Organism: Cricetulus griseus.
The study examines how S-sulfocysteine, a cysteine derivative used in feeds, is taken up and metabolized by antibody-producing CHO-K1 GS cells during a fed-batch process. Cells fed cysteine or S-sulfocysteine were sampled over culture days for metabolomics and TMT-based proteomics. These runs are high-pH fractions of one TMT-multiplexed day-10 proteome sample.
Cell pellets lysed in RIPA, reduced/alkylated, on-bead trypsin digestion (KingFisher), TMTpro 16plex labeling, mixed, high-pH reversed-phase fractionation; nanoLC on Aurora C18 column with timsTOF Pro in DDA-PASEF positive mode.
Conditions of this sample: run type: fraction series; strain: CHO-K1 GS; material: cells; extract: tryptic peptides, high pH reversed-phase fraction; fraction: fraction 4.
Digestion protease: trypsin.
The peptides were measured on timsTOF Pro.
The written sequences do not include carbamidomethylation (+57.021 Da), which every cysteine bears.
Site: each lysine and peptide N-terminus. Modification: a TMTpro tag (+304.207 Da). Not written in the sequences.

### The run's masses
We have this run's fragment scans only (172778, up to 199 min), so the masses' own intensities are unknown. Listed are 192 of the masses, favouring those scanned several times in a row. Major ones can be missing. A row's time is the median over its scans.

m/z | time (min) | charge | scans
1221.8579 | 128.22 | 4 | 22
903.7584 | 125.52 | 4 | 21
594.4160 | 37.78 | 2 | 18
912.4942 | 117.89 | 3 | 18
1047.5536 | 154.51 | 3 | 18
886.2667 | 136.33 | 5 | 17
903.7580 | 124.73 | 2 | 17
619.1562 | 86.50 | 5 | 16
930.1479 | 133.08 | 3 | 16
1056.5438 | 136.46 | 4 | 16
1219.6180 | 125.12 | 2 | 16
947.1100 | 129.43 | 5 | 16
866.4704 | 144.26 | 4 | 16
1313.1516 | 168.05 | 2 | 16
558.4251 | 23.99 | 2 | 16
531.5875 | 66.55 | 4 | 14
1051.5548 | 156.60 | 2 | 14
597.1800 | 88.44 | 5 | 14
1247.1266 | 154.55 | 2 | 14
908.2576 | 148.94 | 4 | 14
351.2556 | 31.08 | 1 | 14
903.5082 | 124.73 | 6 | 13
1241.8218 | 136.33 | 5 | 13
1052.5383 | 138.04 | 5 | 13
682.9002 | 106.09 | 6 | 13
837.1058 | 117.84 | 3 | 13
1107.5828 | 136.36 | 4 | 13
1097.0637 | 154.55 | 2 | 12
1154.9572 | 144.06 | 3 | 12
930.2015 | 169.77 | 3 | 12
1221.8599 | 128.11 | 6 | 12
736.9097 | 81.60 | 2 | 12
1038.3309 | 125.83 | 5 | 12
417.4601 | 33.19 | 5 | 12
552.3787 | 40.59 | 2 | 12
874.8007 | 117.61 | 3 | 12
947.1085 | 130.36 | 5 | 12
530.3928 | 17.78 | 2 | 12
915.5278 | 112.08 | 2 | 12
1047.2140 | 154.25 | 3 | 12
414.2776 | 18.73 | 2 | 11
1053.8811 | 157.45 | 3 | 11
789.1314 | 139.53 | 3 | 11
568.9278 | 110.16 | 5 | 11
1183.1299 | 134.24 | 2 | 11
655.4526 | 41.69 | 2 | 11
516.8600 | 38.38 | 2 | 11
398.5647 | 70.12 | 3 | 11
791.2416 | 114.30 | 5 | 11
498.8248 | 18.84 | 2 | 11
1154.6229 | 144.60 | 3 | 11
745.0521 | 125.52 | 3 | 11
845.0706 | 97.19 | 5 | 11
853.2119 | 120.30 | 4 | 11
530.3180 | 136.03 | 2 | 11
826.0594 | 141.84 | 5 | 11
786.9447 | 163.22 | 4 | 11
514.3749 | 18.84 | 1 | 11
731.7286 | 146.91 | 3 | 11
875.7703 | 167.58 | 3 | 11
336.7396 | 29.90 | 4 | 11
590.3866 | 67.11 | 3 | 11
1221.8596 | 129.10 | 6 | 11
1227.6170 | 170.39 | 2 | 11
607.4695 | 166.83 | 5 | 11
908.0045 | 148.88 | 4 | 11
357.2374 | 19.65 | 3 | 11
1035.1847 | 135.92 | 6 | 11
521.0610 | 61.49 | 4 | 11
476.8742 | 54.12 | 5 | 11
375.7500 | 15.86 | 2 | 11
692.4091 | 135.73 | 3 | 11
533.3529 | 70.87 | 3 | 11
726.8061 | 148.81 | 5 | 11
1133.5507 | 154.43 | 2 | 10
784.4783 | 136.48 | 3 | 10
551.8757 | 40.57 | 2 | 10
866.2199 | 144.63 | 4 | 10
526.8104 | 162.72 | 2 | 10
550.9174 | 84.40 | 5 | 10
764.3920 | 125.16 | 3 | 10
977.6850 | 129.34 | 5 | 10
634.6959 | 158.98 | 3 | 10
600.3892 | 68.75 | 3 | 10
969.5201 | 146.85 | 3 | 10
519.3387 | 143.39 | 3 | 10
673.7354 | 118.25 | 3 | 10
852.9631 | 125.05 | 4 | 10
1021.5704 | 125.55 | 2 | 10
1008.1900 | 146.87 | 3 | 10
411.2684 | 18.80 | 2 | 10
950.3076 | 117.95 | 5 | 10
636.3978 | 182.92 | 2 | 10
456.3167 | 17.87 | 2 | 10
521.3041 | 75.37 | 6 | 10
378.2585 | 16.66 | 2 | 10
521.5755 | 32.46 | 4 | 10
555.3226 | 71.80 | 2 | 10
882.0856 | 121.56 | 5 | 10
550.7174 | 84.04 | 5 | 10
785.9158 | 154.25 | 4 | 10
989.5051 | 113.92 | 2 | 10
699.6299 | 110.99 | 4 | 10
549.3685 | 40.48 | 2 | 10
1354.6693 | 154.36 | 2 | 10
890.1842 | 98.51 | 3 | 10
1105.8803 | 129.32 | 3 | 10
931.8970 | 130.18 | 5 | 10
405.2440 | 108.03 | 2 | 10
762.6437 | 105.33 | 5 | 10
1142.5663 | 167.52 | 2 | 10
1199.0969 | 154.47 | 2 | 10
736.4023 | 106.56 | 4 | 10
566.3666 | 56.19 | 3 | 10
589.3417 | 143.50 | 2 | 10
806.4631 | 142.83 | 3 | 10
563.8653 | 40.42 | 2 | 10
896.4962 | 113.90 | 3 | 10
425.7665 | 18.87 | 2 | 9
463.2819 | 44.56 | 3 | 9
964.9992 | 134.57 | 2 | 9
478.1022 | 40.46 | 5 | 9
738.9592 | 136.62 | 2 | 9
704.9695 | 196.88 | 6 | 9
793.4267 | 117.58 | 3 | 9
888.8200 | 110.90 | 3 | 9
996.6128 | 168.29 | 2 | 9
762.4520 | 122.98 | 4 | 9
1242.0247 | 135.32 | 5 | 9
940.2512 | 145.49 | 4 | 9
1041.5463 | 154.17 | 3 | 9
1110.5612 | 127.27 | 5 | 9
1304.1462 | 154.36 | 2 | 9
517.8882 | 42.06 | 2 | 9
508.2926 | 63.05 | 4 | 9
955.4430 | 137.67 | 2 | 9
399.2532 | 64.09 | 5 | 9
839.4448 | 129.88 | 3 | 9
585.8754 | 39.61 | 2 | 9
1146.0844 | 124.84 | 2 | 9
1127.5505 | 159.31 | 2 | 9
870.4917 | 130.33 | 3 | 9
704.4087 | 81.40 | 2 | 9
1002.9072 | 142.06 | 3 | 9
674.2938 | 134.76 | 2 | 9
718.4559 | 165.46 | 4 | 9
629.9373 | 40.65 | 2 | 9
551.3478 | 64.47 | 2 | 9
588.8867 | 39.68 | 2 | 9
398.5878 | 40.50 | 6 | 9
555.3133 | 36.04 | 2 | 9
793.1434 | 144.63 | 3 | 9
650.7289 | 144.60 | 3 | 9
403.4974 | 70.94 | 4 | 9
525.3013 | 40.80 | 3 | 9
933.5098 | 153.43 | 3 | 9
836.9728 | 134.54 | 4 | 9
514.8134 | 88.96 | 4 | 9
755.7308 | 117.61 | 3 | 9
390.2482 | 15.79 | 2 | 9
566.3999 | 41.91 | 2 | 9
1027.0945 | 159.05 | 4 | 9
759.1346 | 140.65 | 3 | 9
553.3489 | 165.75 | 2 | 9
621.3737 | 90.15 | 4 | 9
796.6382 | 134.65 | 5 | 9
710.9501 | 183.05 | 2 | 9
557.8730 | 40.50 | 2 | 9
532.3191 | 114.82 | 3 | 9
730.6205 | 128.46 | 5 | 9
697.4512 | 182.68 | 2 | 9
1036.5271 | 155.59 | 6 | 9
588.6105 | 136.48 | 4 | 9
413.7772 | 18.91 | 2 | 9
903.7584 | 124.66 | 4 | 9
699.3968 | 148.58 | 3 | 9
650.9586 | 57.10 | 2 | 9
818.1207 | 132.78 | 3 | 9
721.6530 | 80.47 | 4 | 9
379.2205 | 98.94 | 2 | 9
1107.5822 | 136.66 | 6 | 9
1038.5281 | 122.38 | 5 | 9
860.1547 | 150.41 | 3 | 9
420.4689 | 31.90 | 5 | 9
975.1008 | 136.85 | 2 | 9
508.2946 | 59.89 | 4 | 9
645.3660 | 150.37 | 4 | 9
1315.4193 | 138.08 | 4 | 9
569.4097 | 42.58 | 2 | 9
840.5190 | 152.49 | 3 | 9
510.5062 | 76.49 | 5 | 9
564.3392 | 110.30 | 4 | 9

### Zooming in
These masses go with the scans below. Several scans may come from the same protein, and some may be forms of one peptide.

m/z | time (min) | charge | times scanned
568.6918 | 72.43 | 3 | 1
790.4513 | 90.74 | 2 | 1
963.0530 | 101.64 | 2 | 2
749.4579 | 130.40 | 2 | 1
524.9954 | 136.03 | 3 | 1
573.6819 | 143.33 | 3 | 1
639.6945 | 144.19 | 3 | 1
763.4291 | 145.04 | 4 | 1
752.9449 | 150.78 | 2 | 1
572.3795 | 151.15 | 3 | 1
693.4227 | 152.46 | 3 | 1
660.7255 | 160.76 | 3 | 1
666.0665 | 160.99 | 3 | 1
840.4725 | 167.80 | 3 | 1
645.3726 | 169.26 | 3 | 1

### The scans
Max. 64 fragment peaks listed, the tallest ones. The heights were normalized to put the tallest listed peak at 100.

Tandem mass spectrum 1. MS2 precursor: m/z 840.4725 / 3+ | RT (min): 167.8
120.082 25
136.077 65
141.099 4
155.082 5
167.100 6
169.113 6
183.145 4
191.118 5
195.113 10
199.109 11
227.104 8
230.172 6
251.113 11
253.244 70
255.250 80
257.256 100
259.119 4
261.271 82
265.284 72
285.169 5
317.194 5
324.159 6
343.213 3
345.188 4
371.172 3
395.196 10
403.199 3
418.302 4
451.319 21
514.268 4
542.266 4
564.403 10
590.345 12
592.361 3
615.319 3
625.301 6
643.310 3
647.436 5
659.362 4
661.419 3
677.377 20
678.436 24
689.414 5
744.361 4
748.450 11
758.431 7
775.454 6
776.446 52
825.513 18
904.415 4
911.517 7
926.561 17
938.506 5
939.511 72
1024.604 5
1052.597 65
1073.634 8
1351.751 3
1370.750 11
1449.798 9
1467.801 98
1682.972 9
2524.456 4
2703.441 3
Explained peaks: y1 (451.319), y2 (564.403), y4 (825.513), y5 (926.561), y6 (1073.634), y9 (1370.750), y10 (1467.801), b1 (418.302), b3 (590.345), b4 (677.377), b5 (776.446), b6 (939.511), b7 (1052.597), y3-17 (661.419), y10-18 (1449.798), b4-18 (659.362), b5-18 (758.431), a5 (748.450), a6 (911.517), a7 (1024.604), int PP (195.113), int PE-28 (199.109), int PE (227.104), int PPEAFT (643.310), immonium F (120.082), immonium Y (136.077)
Call: IGDSVYLPPEAFTFNLK [0.99]
Source protein: DNA (cytosine-5)-methyltransferase 1 (H671_4g12469, A0A061I9I5)

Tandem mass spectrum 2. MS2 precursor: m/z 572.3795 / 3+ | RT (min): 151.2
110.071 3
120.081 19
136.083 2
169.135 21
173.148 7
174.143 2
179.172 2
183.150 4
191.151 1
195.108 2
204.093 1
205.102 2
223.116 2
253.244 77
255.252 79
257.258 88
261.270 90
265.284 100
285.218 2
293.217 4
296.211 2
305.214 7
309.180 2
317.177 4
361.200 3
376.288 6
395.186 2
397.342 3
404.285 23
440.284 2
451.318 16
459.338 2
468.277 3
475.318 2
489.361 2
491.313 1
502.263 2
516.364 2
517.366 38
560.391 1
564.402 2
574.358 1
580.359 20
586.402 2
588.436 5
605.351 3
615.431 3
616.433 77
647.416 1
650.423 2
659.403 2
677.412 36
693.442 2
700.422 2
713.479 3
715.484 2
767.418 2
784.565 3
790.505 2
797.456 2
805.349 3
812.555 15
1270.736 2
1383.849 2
Explained peaks: y1 (451.318), y2 (580.359), y3 (677.412), y4 (790.505), b1 (404.285), b2 (517.366), b3 (616.433), b4 (713.479), b5 (812.555), y3-18 (659.403), y9-18(2+) (647.416), a1 (376.288), a3 (588.436), tag ion (305.214)
Call: VLVPVLLPEK [0.99]
Source protein: Mannose-P-dolichol utilization defect 1 protein (MPDU1, Q60441)

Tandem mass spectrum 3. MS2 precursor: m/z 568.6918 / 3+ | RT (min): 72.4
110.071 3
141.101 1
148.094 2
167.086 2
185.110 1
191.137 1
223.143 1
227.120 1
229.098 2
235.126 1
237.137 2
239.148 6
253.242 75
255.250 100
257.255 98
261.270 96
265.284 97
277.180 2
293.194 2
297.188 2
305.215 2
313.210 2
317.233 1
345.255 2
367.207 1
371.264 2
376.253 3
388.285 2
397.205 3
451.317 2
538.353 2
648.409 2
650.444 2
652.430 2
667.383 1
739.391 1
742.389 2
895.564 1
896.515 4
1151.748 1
Explained peaks: y1 (451.317), y2 (538.353), y5 (896.515), b1 (376.253), tag ion (305.215)
Call: AKPNFSK [0.90]
Source protein: Dehydrogenase/reductase 1 (Dhrs1, G3HDD0)

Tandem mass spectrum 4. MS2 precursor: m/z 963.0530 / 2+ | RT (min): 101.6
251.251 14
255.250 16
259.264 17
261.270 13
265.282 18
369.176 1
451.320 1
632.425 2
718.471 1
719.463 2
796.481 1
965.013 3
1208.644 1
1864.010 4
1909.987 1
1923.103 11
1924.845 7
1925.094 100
Explained peaks: y1 (451.320), y4 (718.471), b3 (632.425), b4 (719.463), precursor (1925.094)
Call: TILSPSGSCGPIK [0.90]
Source protein: General transcription factor II-I (Gtf2i, A0A9J7JN83)

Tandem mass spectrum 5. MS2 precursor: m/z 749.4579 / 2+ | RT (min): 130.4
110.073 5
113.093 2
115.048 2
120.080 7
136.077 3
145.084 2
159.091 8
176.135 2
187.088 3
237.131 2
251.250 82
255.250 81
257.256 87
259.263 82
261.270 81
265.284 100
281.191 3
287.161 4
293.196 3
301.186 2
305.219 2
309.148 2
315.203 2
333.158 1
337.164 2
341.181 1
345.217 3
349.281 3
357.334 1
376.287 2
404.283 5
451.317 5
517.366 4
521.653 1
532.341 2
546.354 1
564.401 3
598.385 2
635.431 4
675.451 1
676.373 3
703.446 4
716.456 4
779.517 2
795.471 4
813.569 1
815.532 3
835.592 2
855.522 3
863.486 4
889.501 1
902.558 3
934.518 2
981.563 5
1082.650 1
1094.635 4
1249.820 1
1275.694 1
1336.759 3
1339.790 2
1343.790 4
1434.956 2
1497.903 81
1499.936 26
Explained peaks: y1 (451.317), y2 (564.401), y3 (635.431), y4 (795.471), y5 (981.563), y6 (1094.635), b1 (404.283), b2 (517.366), b3 (703.446), b4 (863.486), b5 (934.518), a1 (376.287), a3 (675.451), precursor (1497.903), immonium W (159.091)
Call: VLWCALK [0.90]
Source protein: GDP-Man:Man(3)GlcNAc(2)-PP-Dol alpha-1,2-mannosyltransferase (Alg11, G3HHJ1)

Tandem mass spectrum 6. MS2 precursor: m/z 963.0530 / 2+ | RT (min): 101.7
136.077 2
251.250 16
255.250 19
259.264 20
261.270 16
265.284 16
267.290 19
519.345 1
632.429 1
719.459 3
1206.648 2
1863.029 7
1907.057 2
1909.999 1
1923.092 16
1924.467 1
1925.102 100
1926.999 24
Explained peaks: y9 (1206.648), b2 (519.345), b3 (632.429), b4 (719.459), precursor (1925.102)
Call: TILSPSGSCGPIK [0.90]
Source protein: General transcription factor II-I (Gtf2i, A0A9J7JN83)

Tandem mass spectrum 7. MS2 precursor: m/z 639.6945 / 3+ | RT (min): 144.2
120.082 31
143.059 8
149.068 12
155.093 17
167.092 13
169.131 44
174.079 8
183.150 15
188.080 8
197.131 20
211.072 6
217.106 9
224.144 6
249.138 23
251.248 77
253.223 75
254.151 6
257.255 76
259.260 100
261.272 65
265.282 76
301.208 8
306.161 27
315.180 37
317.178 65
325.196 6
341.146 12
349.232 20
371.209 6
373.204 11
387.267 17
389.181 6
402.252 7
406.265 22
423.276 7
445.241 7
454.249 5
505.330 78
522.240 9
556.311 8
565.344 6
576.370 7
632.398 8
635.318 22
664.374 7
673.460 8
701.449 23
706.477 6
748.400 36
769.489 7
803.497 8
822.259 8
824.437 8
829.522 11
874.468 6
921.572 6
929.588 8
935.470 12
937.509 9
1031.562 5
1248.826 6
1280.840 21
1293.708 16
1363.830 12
Explained peaks: y2 (306.161), y4 (522.240), y5 (635.318), y6 (748.400), b1 (406.265), b2 (505.330), b4 (701.449), b6 (829.522), a4 (673.460)
Call: TVPVAGGPWLITDMR [0.99]
Source protein: Suppressor of fused homolog (H671_3g9493, A0A061ICK6)

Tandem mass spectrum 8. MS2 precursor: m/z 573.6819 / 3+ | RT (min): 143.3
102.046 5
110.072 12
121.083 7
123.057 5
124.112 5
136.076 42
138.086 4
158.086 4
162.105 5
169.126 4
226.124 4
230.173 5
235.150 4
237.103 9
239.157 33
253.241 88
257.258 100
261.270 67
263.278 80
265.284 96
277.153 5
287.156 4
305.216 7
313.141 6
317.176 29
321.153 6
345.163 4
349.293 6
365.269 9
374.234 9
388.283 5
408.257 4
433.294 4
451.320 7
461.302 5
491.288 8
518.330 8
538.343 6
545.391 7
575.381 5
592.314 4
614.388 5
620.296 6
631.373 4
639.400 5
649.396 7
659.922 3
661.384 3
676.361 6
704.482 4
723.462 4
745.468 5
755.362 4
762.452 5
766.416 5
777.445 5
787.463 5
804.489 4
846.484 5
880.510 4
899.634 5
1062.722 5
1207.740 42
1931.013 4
Explained peaks: y1 (451.320), y2 (538.343), y3 (639.400), b1 (491.288), b4 (804.489), immonium Y (136.076)
Call: WIVTLYTSK [0.90]
Source protein: Dehydrogenase/reductase 1 (Dhrs1, G3HDD0)

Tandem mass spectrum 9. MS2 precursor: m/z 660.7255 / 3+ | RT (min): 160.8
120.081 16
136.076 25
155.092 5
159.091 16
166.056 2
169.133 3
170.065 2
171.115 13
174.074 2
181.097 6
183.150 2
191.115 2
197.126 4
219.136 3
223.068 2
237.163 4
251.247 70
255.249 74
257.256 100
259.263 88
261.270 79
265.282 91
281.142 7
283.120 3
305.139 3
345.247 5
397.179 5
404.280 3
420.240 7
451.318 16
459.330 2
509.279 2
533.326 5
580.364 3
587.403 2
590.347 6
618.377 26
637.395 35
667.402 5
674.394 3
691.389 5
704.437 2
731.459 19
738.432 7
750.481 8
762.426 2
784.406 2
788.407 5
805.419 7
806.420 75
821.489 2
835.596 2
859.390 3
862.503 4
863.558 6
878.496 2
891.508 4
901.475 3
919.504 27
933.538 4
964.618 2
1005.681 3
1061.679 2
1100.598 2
Explained peaks: y1 (451.318), y2 (637.395), y3 (750.481), y4 (863.558), y5 (964.618), y6 (1061.679), b1 (420.240), b2 (533.326), b3 (590.347), b4 (691.389), b5 (806.420), b6 (919.504), b5-18 (788.407), a6 (891.508), immonium W (159.091)
Call: DIGTDLPTLLWK [0.99]
Source protein: tRNA-t(6)A37 methylthiotransferase (Cdkal1, A0A8C2LWA2)
Probable co-eluting peptide: VVDLMAYM(+15.99)ASKE/3 at m/z 661.03, with y2 (580.364), b3 (618.377), b4 (731.459), y4 (738.432), b5 (862.503), b6 (933.538)

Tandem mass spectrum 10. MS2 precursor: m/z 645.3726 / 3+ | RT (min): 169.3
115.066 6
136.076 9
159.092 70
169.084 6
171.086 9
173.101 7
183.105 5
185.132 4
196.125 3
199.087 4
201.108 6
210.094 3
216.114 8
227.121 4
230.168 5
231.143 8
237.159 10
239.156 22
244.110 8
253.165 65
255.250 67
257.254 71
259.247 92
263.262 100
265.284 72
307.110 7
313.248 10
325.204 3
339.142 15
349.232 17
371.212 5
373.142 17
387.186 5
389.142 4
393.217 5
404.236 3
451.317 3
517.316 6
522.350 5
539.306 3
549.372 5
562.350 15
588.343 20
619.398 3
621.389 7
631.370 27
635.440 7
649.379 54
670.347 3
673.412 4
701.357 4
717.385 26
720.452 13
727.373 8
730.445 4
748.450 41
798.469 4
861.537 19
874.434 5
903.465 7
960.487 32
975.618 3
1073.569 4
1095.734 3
Explained peaks: y5 (588.343), y6 (717.385), y7 (903.465), y8 (960.487), y9 (1073.569), b3 (562.350), b4 (649.379), b5 (748.450), b6 (861.537), b4-18 (631.370), b5-18 (730.445), a4 (621.389), a5 (720.452), immonium W (159.092)
Call: SLGSVLLGWEALTQR [0.99]
Source protein: GDP-Man:Man(3)GlcNAc(2)-PP-Dol alpha-1,2-mannosyltransferase (Alg11, G3HHJ1)

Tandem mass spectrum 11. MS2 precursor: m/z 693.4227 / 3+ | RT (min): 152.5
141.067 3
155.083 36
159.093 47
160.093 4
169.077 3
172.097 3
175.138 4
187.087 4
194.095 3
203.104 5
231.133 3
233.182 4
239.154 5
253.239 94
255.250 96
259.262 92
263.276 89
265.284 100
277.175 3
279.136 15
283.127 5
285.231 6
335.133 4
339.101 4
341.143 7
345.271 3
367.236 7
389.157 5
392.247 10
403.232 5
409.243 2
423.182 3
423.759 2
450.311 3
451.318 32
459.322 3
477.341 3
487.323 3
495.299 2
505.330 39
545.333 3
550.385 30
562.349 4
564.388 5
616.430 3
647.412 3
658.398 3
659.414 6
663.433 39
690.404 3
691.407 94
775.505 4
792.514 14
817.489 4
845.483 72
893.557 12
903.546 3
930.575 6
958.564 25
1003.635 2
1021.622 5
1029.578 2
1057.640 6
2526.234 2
Explained peaks: y1 (451.318), y2 (550.385), y4 (792.514), y5 (893.557), y6 (1021.622), b1 (392.247), b2 (505.330), b3 (691.407), b5 (845.483), b6 (958.564), b7 (1057.640), b2-18 (487.323), a2 (477.341), a5 (817.489), a6 (930.575), int PGLV (367.236), immonium W (159.093)
Call: SLWPGLVQTELVK [0.99]
Source protein: Dehydrogenase/reductase 1 (Dhrs1, G3HDD0)

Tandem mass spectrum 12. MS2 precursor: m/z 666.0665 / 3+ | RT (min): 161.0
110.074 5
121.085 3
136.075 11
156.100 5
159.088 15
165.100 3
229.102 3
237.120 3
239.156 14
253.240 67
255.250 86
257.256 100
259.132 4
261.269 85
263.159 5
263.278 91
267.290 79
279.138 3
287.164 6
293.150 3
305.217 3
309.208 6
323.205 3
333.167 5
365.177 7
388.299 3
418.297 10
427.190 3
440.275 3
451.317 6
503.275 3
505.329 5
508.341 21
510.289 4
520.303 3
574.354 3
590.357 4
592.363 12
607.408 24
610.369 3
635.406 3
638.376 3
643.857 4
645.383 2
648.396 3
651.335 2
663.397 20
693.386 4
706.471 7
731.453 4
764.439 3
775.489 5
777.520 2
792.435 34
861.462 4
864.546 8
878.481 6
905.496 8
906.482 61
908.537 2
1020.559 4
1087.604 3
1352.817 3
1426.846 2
Explained peaks: y1 (451.317), y2 (508.341), y3 (607.408), y4 (706.471), y5 (777.520), y6 (864.546), b1 (418.297), b2 (505.329), b3 (592.363), b4 (663.397), b5 (792.435), b6 (906.482), b3-18 (574.354), b4-18 (645.383), a4 (635.406)
Call: ISSAENIISAVVGK [0.99]
Source protein: WD repeat-containing protein 19 (LOC100758043, A0A8C2QP92)

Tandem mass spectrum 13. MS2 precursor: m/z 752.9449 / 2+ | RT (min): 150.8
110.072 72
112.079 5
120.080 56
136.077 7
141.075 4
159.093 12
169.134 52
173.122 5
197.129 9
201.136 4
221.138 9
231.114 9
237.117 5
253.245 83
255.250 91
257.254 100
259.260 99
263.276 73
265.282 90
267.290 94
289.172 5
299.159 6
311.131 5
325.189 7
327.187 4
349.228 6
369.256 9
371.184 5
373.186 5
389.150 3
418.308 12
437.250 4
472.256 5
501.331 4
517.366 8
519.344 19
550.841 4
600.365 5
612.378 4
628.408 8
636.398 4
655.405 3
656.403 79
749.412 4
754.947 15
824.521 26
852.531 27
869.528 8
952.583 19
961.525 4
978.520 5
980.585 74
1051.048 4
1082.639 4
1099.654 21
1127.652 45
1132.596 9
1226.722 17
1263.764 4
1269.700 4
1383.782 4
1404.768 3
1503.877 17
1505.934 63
Explained peaks: b2 (519.344), b3 (656.403), b5 (852.531), b6 (980.585), b7 (1127.652), b8 (1226.722), b2-18 (501.331), a3 (628.408), a6 (952.583), a7 (1099.654), int PVQ (325.189), int PVQF (472.256), immonium H (110.072), immonium F (120.080)
Call: LTHPVQFVFL [0.95]
Source protein: GDP-Man:Man(3)GlcNAc(2)-PP-Dol alpha-1,2-mannosyltransferase (Alg11, G3HHJ1)

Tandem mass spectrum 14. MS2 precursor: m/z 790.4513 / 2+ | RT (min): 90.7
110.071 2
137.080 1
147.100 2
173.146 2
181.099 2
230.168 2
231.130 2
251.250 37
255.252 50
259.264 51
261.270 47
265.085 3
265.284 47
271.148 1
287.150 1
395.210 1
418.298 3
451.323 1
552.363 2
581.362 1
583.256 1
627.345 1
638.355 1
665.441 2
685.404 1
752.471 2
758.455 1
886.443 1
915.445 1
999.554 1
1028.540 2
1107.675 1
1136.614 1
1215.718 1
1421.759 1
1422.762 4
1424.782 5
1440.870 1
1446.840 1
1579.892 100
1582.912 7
Explained peaks: y1 (451.323), y2 (552.363), y3 (665.441), y4 (752.471), y6 (999.554), b1 (418.298), b2 (581.362), b5 (915.445), b6 (1028.540), precursor (1579.892)
Call: LYCSSITK [0.90]
Source protein: DNA (cytosine-5)-methyltransferase 1 (H671_4g12469, A0A061I9I5)

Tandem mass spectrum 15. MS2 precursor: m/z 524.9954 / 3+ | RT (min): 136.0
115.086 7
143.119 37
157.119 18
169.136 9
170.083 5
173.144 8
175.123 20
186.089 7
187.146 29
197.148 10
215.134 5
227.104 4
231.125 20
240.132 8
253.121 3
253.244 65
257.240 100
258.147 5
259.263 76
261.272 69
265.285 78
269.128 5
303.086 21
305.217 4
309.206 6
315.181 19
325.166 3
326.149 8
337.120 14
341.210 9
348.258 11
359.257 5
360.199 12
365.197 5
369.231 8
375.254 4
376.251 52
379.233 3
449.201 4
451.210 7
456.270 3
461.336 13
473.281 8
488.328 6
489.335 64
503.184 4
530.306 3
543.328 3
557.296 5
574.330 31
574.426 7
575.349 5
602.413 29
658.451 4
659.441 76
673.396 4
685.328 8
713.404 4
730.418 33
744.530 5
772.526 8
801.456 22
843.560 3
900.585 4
Explained peaks: y3 (360.199), y4 (473.281), y5 (574.330), y6 (673.396), y7 (730.418), y8 (801.456), b1 (376.251), b2 (489.335), b3 (602.413), b4 (659.441), b5 (772.526), b6 (843.560), b7 (900.585), a1 (348.258), a2 (461.336), a3 (574.426), a5 (744.530), int GVT-18 (240.132), int GVT (258.147)
Call: ALIGLAGVTLGQR [0.99]
Source protein: DNA (cytosine-5)-methyltransferase 1 (H671_4g12469, A0A061I9I5)

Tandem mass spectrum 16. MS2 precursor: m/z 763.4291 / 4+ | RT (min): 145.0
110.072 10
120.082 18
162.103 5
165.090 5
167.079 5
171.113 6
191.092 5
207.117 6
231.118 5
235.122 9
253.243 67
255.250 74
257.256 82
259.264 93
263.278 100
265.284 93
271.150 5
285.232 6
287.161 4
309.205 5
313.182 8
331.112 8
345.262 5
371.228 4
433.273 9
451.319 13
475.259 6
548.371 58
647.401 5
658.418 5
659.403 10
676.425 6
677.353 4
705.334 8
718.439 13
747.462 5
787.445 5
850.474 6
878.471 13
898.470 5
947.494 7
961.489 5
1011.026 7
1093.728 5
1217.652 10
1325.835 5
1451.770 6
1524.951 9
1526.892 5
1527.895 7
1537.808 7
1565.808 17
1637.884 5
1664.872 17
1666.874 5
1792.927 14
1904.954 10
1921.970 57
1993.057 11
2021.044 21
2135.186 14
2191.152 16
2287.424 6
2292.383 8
Explained peaks: y1 (451.319), y2 (548.371), y3 (676.425), y4 (747.462), b1 (433.273), b3 (647.401), b4 (718.439), b5 (878.471), b8 (1217.652), b10 (1451.770), b11 (1565.808), b12 (1664.872), b13 (1792.927), b14 (1921.970), b14(2+) (961.489), b15 (2021.044), b15(2+) (1011.026), b17 (2191.152), y3-18 (658.418), y3-17 (659.403), b14-17 (1904.954), a5 (850.474), a11 (1537.808), a15 (1993.057), int PHNVQE (705.334), immonium H (110.072)
Call: QLTACPELPHNVQEVLGLAQPK [0.99]
Source protein: TBC1 domain family member 17 (I79_019298, G3I717)

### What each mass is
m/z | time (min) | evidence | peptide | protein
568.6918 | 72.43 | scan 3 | AKPNFSK | Dhrs1
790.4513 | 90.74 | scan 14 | LYCSSITK | DNA (cytosine-5)-methyltransferase 1 (A0A061I9I5)
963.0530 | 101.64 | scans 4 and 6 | TILSPSGSCGPIK | Gtf2i
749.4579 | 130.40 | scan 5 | VLWCALK | Alg11
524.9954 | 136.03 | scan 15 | ALIGLAGVTLGQR | DNA (cytosine-5)-methyltransferase 1 (A0A061I9I5)
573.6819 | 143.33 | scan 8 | WIVTLYTSK | Dhrs1
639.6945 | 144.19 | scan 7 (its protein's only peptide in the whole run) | TVPVAGGPWLITDMR | Suppressor of fused homolog (A0A061ICK6) (rests on one peptide)
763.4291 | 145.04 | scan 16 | QLTACPELPHNVQEVLGLAQPK | TBC1 domain family member 17 (G3I717)
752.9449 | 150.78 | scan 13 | LTHPVQFVFL | Alg11
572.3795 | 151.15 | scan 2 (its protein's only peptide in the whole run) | VLVPVLLPEK | MPDU1 (rests on one peptide)
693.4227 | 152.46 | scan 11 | SLWPGLVQTELVK | Dhrs1
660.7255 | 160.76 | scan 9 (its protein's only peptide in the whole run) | DIGTDLPTLLWK | Cdkal1 (rests on one peptide)
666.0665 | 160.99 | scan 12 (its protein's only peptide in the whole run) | ISSAENIISAVVGK | WD repeat-containing protein 19 (A0A8C2QP92) (rests on one peptide)
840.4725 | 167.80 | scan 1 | IGDSVYLPPEAFTFNLK | DNA (cytosine-5)-methyltransferase 1 (A0A061I9I5)
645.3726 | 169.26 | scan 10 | SLGSVLLGWEALTQR | Alg11

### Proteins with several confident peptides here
- Scans 1, 14 and 15: 3 peptides of DNA (cytosine-5)-methyltransferase 1 (H671_4g12469, A0A061I9I5). These scans cover residues 991-1003, 1329-1336 and 1343-1359 of its 2024 residues.
- Scans 3, 8 and 11: 3 peptides of Dehydrogenase/reductase 1 (Dhrs1, G3HDD0). These scans cover residues 190-202, 219-225 and 304-312 of its 313 residues.
- Scans 5, 10 and 13: 3 peptides of GDP-Man:Man(3)GlcNAc(2)-PP-Dol alpha-1,2-mannosyltransferase (Alg11, G3HHJ1). These scans cover residues 81-87, 124-133 and 153-167 of its 492 residues.